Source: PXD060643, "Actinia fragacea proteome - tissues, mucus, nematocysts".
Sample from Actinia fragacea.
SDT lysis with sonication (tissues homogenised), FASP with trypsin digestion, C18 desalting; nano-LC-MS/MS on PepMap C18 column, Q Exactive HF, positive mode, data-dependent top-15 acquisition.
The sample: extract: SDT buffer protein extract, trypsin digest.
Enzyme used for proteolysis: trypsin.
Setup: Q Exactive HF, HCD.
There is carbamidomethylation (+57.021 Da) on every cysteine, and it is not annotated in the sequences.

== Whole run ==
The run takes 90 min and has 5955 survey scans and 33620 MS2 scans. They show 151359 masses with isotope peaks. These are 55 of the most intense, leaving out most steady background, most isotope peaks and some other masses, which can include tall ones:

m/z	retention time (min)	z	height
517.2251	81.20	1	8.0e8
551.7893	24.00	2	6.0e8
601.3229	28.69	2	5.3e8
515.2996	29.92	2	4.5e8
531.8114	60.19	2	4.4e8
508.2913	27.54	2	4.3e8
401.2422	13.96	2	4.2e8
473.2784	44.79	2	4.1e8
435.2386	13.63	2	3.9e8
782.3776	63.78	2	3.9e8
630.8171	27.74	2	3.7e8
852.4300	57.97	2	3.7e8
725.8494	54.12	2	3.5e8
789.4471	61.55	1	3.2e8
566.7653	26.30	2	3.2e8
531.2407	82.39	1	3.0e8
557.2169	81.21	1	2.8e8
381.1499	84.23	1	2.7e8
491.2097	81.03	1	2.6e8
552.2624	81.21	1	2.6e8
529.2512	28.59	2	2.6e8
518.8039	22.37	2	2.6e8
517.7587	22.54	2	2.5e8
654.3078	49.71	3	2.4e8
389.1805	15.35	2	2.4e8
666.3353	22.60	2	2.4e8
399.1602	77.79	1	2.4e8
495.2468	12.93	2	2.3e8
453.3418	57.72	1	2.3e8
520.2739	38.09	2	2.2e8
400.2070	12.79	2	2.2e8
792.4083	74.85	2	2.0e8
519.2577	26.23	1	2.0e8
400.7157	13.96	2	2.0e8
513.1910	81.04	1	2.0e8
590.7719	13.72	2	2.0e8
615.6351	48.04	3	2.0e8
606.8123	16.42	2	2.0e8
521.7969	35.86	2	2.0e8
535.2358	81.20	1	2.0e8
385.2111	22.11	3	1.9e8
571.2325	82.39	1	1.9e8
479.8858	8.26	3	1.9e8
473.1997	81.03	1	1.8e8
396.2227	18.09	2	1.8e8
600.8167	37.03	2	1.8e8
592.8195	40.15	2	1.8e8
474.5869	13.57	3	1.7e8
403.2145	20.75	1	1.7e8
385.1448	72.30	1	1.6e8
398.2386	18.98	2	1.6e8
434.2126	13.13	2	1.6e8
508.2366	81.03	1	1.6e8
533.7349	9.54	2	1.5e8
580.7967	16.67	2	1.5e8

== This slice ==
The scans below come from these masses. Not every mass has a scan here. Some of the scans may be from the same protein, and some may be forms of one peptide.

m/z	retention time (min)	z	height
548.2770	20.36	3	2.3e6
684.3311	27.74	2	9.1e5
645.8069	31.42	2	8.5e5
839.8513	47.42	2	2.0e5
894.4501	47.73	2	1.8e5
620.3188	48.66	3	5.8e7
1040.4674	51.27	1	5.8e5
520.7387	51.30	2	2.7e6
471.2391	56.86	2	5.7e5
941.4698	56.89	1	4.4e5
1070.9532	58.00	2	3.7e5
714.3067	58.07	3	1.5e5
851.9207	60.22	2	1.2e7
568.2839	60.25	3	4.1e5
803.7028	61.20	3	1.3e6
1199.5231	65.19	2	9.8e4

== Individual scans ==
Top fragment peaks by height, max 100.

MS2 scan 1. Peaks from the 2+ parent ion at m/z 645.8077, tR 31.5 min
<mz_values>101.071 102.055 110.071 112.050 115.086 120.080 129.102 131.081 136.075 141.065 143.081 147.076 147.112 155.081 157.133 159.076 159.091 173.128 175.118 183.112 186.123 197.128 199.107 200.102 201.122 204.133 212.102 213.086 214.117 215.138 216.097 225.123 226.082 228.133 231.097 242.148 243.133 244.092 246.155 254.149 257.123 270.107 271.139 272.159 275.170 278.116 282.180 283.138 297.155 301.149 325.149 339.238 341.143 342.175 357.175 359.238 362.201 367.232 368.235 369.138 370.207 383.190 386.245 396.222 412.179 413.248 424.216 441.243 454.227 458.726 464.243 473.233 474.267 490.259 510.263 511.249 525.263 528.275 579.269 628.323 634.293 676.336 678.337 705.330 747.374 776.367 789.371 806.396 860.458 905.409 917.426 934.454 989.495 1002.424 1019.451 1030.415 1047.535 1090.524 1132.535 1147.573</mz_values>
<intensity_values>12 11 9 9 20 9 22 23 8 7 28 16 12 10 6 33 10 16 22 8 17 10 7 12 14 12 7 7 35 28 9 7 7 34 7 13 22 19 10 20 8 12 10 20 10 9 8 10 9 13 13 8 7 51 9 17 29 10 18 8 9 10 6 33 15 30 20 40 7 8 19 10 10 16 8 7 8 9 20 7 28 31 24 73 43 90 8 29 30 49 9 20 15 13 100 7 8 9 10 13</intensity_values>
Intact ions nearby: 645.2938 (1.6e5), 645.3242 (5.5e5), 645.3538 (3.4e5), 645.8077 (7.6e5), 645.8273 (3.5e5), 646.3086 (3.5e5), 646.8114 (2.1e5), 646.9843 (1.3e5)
Suggested sequence: SAINEAACDIAR
Conf.: confident, 99%
Marked peaks: Imm-E (102.055); a2 (131.081); b2-H2O (141.065); b2 (159.076); y1 (175.118); y2 (246.155); b3-H2O (254.149); b3 (272.159); int INE (357.175); y3 (359.238); y4 (474.267); y5 (634.293); y6 (705.330); y7 (776.367); y8 (905.409); y9-NH3 (1002.424); y9 (1019.451); y10 (1132.535)

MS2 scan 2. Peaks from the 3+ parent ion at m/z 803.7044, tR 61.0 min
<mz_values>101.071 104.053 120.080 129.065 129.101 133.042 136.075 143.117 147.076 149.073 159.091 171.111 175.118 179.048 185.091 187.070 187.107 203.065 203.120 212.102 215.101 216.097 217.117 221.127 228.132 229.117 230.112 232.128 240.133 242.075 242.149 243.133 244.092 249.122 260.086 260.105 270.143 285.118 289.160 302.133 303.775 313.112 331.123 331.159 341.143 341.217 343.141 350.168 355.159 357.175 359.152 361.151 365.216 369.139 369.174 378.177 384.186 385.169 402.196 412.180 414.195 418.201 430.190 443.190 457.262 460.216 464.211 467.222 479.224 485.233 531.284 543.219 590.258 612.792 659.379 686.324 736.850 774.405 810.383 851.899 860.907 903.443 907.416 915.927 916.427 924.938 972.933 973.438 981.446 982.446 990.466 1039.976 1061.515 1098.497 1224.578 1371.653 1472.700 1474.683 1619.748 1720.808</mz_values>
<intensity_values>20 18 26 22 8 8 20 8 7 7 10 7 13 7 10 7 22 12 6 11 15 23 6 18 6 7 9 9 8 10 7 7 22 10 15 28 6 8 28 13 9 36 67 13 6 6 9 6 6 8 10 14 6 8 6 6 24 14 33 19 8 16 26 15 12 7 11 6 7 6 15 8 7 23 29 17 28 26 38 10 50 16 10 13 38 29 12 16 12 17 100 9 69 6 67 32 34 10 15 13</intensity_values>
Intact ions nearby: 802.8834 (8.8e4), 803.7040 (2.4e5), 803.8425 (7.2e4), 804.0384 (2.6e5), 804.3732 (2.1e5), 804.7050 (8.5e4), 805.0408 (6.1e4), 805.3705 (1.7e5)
Suggested sequence: AGADVM(ox)QTFTFYASEDKLENR
Conf.: confident, 99%
Marked peaks: a2 (101.071); Imm-M (104.053); Imm-F (120.080); b2 (129.065); Imm-Y (136.075); y1 (175.118); int AD (187.070); int DV-CO (187.107); int QT-H2O (212.102); int DV (215.101); int EN-CO (216.097); int TF-CO (221.127); int QT (230.112); int LE (243.133); int EN (244.092); int TF (249.122); y2 (289.160); int TFT (350.168); int LEN (357.175); b5 (414.195); y3 (418.201); y4 (531.284); b6-H2O (543.219); y10(2+) (612.792); y5 (659.379); y11(2+) (686.324); y12(2+) (736.850); y6 (774.405); y13(2+) (810.383); y14-H2O(2+) (851.899); y14(2+) (860.907); y7 (903.443); y15-H2O(2+) (915.927); y15-NH3(2+) (916.427); y15(2+) (924.938); y9 (1061.515); y10 (1224.578); y11 (1371.653); y12 (1472.700); y13 (1619.748); y14 (1720.808)

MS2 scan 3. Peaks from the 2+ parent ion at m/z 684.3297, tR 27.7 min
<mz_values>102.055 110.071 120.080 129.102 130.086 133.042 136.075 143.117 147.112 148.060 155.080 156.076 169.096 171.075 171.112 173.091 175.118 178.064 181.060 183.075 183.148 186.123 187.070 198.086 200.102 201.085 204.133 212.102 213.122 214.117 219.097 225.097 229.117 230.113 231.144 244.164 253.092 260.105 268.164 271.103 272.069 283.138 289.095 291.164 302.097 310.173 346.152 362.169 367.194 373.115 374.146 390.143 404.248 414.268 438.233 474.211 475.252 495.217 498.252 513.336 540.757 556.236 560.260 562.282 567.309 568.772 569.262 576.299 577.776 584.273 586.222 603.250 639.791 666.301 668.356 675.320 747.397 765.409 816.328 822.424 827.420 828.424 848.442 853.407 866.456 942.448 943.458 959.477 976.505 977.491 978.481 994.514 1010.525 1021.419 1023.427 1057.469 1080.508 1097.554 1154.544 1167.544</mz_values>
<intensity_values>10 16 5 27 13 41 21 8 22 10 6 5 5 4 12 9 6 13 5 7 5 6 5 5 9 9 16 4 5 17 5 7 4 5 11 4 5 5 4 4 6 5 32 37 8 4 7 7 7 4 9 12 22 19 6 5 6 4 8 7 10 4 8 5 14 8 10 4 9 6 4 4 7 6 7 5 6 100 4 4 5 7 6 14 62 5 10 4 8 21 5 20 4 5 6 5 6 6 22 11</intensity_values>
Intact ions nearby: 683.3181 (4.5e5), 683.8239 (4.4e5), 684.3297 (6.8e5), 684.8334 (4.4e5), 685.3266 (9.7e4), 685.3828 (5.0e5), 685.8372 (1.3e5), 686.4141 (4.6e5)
Suggested sequence: GGVCQTPTYLSGK
Conf.: confident, 99%
Marked peaks: y1-H2O (129.102); y1-NH3 (130.086); Imm-C(cam) (133.042); Imm-Y (136.075); y1 (147.112); a3 (186.123); y2 (204.133); int QT-H2O (212.102); b3 (214.117); int QT (230.113); int VC (260.105); int CQ (289.095); y3 (291.164); a4 (346.152); int PTY (362.169); b4 (374.146); int CQT (390.143); y4 (404.248); int PTYL (475.252); int PTYLS (562.282); y5 (567.309); y10-H2O(2+) (568.772); y10-NH3(2+) (569.262); y10(2+) (577.776); b6-NH3 (586.222); b6 (603.250); y6 (668.356); precursor-H2O(2+) (675.320); y7-H2O (747.397); y7 (765.409); y8-H2O (848.442); y8 (866.456); y9-H2O (976.505); y9-NH3 (977.491); y9 (994.514); y10 (1154.544)

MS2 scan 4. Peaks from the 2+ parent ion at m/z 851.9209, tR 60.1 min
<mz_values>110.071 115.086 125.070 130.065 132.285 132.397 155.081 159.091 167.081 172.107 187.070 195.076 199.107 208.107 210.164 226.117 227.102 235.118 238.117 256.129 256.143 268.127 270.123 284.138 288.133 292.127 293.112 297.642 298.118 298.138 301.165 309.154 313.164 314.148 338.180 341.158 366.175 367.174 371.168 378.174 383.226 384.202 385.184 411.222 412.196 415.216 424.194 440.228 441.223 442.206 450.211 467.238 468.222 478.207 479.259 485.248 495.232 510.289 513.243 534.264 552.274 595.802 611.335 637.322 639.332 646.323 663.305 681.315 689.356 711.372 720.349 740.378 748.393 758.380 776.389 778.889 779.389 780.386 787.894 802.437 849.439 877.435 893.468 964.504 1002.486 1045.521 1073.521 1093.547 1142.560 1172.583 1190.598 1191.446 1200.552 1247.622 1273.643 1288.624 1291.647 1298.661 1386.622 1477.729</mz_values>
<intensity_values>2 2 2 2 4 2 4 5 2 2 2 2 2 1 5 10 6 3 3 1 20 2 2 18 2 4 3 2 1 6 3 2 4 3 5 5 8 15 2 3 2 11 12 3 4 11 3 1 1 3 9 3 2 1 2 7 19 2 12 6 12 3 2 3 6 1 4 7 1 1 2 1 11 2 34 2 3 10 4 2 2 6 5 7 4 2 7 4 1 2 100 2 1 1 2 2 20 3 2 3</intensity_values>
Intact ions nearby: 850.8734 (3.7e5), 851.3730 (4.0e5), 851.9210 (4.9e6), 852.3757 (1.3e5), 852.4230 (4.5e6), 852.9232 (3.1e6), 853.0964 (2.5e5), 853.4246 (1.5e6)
Suggested sequence: AGPWTPEAIVEHPEAV
Conf.: confident, 99%
Marked peaks: Imm-H (110.071); int GP (155.081); Imm-W (159.091); int TP (199.107); b3-H2O (208.107); b3 (226.117); int PE (227.102); int HP (235.118); int PW-CO (256.143); int WT-H2O (270.123); int PW (284.138); int WT (288.133); int PEA (298.138); int GPW (341.158); int VEH (366.175); int PWT-H2O (367.174); a4 (384.202); int PWT (385.184); int PEAI (411.222); b4 (412.196); y4 (415.216); int GPWT (442.206); int IVEH (479.259); a5 (485.248); b5-H2O (495.232); int PEAIV (510.289); b5 (513.243); y5-H2O (534.264); y5 (552.274); y11(2+) (595.802); y12-H2O(2+) (637.322); int PEAIVE (639.332); y12(2+) (646.323); y6-H2O (663.305); y6 (681.315); y14-H2O(2+) (778.889); y14-H2O(2+)+i (779.389); y7 (780.386); y14(2+) (787.894); y8 (893.468); y9 (964.504); y10 (1093.547); y11-H2O (1172.583); y11 (1190.598); y12-H2O (1273.643); b12 (1288.624); y12 (1291.647); y13 (1477.729)

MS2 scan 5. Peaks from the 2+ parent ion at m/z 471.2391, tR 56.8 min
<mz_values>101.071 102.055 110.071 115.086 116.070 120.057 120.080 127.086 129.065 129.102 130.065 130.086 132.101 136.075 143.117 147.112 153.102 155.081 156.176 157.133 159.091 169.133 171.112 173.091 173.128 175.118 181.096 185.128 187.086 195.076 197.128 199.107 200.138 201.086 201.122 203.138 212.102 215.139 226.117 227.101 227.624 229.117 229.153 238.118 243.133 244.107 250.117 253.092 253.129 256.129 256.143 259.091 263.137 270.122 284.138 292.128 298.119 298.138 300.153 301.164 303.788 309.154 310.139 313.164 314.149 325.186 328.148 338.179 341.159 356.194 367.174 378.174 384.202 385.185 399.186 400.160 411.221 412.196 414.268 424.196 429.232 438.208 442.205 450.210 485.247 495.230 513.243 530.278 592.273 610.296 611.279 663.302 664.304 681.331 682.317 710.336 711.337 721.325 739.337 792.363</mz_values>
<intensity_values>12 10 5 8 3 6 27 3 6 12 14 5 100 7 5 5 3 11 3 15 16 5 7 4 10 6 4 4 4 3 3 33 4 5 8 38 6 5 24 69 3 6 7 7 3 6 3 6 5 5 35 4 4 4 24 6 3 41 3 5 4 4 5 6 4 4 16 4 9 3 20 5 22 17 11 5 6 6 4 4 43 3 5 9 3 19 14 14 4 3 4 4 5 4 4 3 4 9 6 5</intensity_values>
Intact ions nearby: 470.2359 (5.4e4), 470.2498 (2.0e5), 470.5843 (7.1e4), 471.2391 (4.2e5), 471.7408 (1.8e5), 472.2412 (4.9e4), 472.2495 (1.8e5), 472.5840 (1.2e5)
Against scan 4, the neutral mass is about 761.36 Da lighter. Recurring here: that scan's b3, b4 and b5. Moved by the same mass: that scan's y8 to 132.101 (y1 here), y9 to 203.138 (y2 here), y11 to 429.232 (y4 here), y12 to 530.278 (y5 here).
Suggested sequence: AGPWTPEAI
Conf.: confident, 99%
Marked peaks: a2 (101.071); Imm-E (102.055); b2 (129.065); y1 (132.101); Imm-W (159.091); y2-H2O (185.128); y2 (203.138); b3 (226.117); int PEA (298.138); int TPE-H2O (310.139); int TPE (328.148); int GPW (341.159); int PWT-H2O (367.174); a4 (384.202); int PWT (385.185); int TPEA (399.186); y4-H2O (411.221); b4 (412.196); y4 (429.232); int GPWT (442.205); a5 (485.247); b5-H2O (495.230); b5 (513.243); y5 (530.278); b6 (610.296); int PWTPE (611.279); int PWTPEA (682.317); b7-H2O (721.325); b7 (739.337); b8-H2O (792.363)

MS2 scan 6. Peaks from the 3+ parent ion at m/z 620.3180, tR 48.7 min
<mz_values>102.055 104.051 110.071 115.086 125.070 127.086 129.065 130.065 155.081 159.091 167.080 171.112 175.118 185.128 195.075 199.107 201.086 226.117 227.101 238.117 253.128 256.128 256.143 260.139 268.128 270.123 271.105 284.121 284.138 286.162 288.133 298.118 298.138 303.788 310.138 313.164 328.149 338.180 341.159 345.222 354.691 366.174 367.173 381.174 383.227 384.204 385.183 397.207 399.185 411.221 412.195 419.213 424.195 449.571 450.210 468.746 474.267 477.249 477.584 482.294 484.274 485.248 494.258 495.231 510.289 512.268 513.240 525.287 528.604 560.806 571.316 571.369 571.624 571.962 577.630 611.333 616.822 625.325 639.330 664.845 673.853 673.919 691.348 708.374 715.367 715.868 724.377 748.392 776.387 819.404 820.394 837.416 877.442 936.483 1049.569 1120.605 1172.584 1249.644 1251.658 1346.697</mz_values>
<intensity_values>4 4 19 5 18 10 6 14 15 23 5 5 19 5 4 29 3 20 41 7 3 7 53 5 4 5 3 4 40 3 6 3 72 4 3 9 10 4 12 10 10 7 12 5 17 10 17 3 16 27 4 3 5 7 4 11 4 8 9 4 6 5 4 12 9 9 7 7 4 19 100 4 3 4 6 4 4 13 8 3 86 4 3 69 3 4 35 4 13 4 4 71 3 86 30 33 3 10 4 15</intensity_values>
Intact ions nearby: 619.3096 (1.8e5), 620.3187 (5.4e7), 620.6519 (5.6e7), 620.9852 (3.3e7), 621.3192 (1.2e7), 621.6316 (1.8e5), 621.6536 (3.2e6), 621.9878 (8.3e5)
Relative to scan 4, the neutral mass is about 156.10 Da heavier. The peaks in common include that scan's b3, b4 and b5. Moved by the same mass: scan 4's y4 to 571.316 (y5 here), y5 to 708.374 (y6 here), y6 to 837.416 (y7 here), y7 to 936.483 (y8 here), y8 to 1049.569 (y9 here).
Suggested sequence: AGPWTPEAIVEHPEAVR
Conf.: confident, 99%
Marked peaks: Imm-E (102.055); Imm-H (110.071); int GP-CO (127.086); b2 (129.065); int GP (155.081); Imm-W (159.091); int AV (171.112); y1 (175.118); int AI (185.128); int TP (199.107); int EA (201.086); b3 (226.117); int PE (227.101); int PW-CO (256.143); int WT-CO (260.139); int WT-H2O (270.123); int PW (284.138); y5(2+) (286.162); int WT (288.133); int PEA (298.138); int TPE-H2O (310.138); int TPE (328.149); int GPW (341.159); y3 (345.222); y6(2+) (354.691); int VEH (366.174); int PWT-H2O (367.173); a4 (384.204); int PWT (385.183); int PEAV (397.207); int TPEA (399.185); int PEAI (411.221); b4 (412.195); y7(2+) (419.213); y8(2+) (468.746); y4 (474.267); a5 (485.248); b5-H2O (495.231); int PEAIV (510.289); b5 (513.240); y9(2+) (525.287); y10(2+) (560.806); y5 (571.316); y15(3+) (577.630); y11(2+) (625.325); int PEAIVE (639.330); y12-H2O(2+) (664.845); y12(2+) (673.853); y6-NH3 (691.348); y6 (708.374); y13-H2O(2+) (715.367); y13-NH3(2+) (715.868); y13(2+) (724.377); y7-H2O (819.404); y7-NH3 (820.394); y7 (837.416); y8 (936.483); y9 (1049.569); y10 (1120.605); y11 (1249.644); y12 (1346.697)

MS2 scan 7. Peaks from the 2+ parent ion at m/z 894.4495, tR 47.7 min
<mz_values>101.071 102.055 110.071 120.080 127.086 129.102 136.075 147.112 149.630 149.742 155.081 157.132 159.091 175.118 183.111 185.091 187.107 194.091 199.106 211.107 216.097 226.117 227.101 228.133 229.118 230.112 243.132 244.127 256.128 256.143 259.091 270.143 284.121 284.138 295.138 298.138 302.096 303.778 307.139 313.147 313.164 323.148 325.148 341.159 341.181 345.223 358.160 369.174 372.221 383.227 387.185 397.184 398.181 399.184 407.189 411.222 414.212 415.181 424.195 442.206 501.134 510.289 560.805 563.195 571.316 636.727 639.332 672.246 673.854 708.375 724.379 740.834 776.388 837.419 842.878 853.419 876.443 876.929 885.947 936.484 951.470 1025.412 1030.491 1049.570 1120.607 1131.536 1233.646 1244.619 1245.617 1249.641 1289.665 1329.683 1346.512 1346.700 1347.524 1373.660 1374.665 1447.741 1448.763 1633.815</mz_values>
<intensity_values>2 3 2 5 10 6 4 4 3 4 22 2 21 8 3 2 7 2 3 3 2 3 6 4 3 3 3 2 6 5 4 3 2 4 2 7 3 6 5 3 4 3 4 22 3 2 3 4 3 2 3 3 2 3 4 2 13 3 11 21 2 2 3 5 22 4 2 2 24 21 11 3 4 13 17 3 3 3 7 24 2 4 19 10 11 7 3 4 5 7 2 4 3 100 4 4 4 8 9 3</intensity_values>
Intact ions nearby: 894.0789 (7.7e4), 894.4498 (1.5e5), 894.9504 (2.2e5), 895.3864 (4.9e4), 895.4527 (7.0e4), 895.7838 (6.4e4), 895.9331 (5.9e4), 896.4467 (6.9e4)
Relative to scan 6, this peptide measures about 71.05 Da lighter. Recurring here: that scan's y8, y9, y10, y10(2+), y11, y12, y12(2+) and y13(2+).
Suggested sequence: GPWTPEAIVEHPEAVR
Conf.: confident, 99%
Marked peaks: Imm-E (102.055); Imm-H (110.071); a2 (127.086); b2 (155.081); Imm-W (159.091); y1 (175.118); int TP (199.106); int VE-H2O (211.107); int PE (227.101); int VE (229.118); int PW-CO (256.143); int PW (284.138); int PEA (298.138); a3 (313.164); b3-H2O (323.148); b3 (341.159); y3 (345.223); int TPEA (399.184); int PEAI (411.222); a4 (414.212); b4-H2O (424.195); b4 (442.206); int PEAIV (510.289); y10(2+) (560.805); y5 (571.316); int PEAIVE (639.332); y12(2+) (673.854); y6 (708.375); y13(2+) (724.379); y7 (837.419); precursor-NH3(2+) (885.947); y8 (936.484); y9 (1049.570); y10 (1120.607); y11 (1249.641); y12-NH3 (1329.683); y12 (1346.700); y13 (1447.741); y14 (1633.815)

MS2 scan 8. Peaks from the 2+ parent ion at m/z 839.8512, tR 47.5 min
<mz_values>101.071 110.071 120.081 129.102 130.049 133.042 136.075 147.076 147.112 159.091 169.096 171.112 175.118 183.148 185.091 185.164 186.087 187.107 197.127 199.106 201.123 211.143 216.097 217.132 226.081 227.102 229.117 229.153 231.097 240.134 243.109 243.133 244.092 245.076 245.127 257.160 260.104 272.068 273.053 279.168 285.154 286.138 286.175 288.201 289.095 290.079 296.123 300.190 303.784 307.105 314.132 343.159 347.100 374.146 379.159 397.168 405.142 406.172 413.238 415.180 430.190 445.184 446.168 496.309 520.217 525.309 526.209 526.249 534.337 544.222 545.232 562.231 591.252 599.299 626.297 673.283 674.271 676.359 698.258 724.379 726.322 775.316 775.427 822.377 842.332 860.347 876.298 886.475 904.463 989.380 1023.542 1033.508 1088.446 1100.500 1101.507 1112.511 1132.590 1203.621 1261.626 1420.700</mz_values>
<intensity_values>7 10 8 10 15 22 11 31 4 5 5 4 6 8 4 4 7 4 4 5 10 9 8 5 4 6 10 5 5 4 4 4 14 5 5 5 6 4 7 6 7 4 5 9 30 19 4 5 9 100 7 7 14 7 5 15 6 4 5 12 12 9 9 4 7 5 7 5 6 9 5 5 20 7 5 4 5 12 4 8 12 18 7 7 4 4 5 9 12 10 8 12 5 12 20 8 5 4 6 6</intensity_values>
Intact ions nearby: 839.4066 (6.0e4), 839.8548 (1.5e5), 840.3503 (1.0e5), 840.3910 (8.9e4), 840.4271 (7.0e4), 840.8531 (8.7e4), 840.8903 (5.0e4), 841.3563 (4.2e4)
Suggested sequence: EVADEGDCLVAGGVCQ
Conf.: confident, 99%
Marked peaks: Imm-Q (101.071); y1-NH3 (130.049); Imm-C(cam) (133.042); y1 (147.076); int AGG (186.087); a2 (201.123); b2 (229.117); int VAGG (285.154); int VAD (286.138); y2-H2O (289.095); y2-NH3 (290.079); y2 (307.105); int GGVC (374.146); b4-H2O (397.168); y3 (406.172); b4 (415.180); y4-H2O (445.184); y4-NH3 (446.168); y5 (520.217); b5-H2O (526.209); b5 (544.222); y6 (591.252); b7-H2O (698.258); b8 (876.298); b9 (989.380); b10 (1088.446)

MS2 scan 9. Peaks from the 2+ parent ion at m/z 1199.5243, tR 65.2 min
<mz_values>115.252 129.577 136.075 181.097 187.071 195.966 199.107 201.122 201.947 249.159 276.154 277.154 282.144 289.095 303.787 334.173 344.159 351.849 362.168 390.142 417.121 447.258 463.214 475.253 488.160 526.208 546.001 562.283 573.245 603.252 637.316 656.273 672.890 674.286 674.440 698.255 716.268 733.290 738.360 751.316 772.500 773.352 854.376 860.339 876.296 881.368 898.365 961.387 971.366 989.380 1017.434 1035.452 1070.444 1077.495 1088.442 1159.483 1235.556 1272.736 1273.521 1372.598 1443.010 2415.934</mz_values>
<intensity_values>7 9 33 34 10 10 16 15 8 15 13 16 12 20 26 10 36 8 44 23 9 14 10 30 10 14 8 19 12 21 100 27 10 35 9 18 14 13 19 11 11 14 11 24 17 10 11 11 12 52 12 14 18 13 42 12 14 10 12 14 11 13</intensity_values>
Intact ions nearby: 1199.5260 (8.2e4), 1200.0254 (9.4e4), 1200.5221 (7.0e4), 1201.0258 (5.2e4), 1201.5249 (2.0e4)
Compared with scan 8, the neutral mass is about 719.35 Da heavier. Recurring here: scan 8's b8, b9 and b10.
Suggested sequence: EVADEGDCLVAGGVCQTPTYLSG
Conf.: probable, 90%
Marked peaks: Imm-Y (136.075); a2 (201.122); y3 (276.154); b3-H2O (282.144); int PTY-H2O (344.159); int PTY (362.168); int CQT (390.142); int DEGD (417.121); int TPTY (463.214); int PTYL (475.253); b5-H2O (526.208); int PTYLS (562.283); y6 (637.316); b7-H2O (698.255); b7 (716.268); y7 (738.360); b8 (876.296); a9 (961.387); b9-H2O (971.366); b9 (989.380); b10-H2O (1070.444); b10 (1088.442); b11 (1159.483); b13 (1273.521); b14 (1372.598)

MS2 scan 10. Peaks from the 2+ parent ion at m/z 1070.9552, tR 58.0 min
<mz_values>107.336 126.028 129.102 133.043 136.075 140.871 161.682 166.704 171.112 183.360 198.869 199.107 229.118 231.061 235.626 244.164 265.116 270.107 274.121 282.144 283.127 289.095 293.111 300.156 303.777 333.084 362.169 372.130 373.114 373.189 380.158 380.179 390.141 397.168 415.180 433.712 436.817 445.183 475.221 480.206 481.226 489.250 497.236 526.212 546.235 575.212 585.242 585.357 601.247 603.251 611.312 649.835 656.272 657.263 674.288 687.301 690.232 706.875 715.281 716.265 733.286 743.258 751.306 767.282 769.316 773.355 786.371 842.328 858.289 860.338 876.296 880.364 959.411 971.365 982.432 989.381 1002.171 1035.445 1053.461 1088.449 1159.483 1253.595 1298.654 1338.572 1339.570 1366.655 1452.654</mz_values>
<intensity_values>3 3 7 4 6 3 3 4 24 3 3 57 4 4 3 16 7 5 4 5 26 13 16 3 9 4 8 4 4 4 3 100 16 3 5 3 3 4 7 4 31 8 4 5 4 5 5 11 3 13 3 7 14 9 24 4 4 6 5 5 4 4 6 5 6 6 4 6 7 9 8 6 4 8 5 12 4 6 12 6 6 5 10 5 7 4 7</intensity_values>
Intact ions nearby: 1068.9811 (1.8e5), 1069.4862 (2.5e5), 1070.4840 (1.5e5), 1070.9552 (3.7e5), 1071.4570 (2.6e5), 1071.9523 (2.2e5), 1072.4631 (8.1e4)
Compared with scan 9, this peptide measures about 257.14 Da lighter. The peaks in common include that scan's b7, b8, b9, b10 and b11. Shifted by that mass: that scan's y6 to 380.179 (y3 here), y7 to 481.226 (y4 here).
Suggested sequence: EVADEGDCLVAGGVCQTPTY
Conf.: confident, 99%
Marked peaks: Imm-C(cam) (133.043); Imm-Y (136.075); b2 (229.118); y2-H2O (265.116); b3-H2O (282.144); y2 (283.127); b3 (300.156); int GDC (333.084); y3-H2O (362.169); int CQT-H2O (372.130); int CLV (373.189); y3 (380.179); int CQT (390.141); b4-H2O (397.168); b4 (415.180); int GVCQ (445.183); y4 (481.226); b5-H2O (526.212); b6 (601.247); b7 (716.265); y6-H2O (751.306); y6 (769.316); b8-H2O (858.289); b8 (876.296); b9-H2O (971.365); y9 (982.432); b9 (989.381); y10-H2O (1035.445); y10 (1053.461); b10 (1088.449); b11 (1159.483)

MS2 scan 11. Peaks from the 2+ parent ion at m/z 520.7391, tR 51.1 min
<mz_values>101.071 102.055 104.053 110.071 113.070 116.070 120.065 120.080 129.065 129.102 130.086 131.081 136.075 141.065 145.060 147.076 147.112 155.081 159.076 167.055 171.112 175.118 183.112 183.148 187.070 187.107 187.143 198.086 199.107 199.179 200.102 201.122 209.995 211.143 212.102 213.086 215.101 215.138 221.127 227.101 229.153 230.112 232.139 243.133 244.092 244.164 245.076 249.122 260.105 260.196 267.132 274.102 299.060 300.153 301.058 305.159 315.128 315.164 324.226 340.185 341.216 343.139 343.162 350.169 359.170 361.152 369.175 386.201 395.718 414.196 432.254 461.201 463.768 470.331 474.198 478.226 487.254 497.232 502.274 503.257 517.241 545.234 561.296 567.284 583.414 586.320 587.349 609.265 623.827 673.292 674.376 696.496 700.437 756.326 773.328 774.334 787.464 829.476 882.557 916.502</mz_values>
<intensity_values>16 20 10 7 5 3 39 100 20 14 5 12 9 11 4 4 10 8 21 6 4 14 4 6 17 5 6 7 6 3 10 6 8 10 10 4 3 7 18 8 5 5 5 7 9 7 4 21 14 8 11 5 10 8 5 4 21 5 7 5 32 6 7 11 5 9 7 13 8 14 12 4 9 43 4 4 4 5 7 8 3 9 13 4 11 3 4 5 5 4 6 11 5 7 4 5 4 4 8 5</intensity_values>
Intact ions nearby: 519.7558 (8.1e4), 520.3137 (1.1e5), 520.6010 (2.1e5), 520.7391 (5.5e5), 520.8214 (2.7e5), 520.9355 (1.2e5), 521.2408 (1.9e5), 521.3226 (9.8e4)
Suggested sequence: AGADVMQTFT
Conf.: confident, 99%
Marked peaks: a2 (101.071); y1-H2O (102.055); Imm-M (104.053); y1 (120.065); Imm-F (120.080); b2 (129.065); b3 (200.102); int GAD (244.092); y2-H2O (249.122); y2 (267.132); b4 (315.128); int MQT-H2O (343.139); y3-H2O (350.169); int VMQ (359.170); int MQT (361.152); a5 (386.201); b5 (414.196); int DVMQ (474.198); y4-H2O (478.226); a6 (517.241); b6 (545.234); y5-H2O (609.265); b7 (673.292); b8-H2O (756.326); b8 (774.334)

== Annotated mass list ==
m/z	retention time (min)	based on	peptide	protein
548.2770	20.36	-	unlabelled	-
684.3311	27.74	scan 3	GGVCQTPTYLSGK	Betaine--homocysteine S-methyltransferase 1-like (A0A6P8HSE7)
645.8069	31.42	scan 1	SAINEAACDIAR	Betaine--homocysteine S-methyltransferase 1-like (A0A6P8HSE7)
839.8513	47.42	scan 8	EVADEGDCLVAGGVCQ	Betaine--homocysteine S-methyltransferase 1-like (A0A6P8HSE7)
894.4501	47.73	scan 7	GPWTPEAIVEHPEAVR	Betaine--homocysteine S-methyltransferase 1-like (A0A6P8HSE7)
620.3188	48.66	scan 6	AGPWTPEAIVEHPEAVR	Betaine--homocysteine S-methyltransferase 1-like (A0A6P8HSE7)
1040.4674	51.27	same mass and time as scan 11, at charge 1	AGADVMQTFT	Betaine--homocysteine S-methyltransferase 1-like (A0A6P8HSE7)
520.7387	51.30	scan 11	AGADVMQTFT	Betaine--homocysteine S-methyltransferase 1-like (A0A6P8HSE7)
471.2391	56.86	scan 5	AGPWTPEAI	Betaine--homocysteine S-methyltransferase 1-like (A0A6P8HSE7)
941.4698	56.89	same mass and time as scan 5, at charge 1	AGPWTPEAI	Betaine--homocysteine S-methyltransferase 1-like (A0A6P8HSE7)
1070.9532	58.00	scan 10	EVADEGDCLVAGGVCQTPTY	Betaine--homocysteine S-methyltransferase 1-like (A0A6P8HSE7)
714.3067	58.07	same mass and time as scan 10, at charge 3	EVADEGDCLVAGGVCQTPTY	Betaine--homocysteine S-methyltransferase 1-like (A0A6P8HSE7)
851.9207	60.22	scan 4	AGPWTPEAIVEHPEAV	Betaine--homocysteine S-methyltransferase 1-like (A0A6P8HSE7)
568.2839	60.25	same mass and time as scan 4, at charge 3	AGPWTPEAIVEHPEAV	Betaine--homocysteine S-methyltransferase 1-like (A0A6P8HSE7)
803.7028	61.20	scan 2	AGADVM(ox)QTFTFYASEDKLENR	Betaine--homocysteine S-methyltransferase 1-like (A0A6P8HSE7)
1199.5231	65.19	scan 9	EVADEGDCLVAGGVCQTPTYLSG	Betaine--homocysteine S-methyltransferase 1-like (A0A6P8HSE7)

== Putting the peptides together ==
- Scans 1, 2, 3, 4, 5, 6, 7, 8, 9, 10 and 11: 11 peptides of Betaine--homocysteine S-methyltransferase 1-like (LOC116294619, A0A6P8HSE7, Actinia tenebrosa). These scans cover residues 35-51, 60-80 and 91-126 of its 404 residues.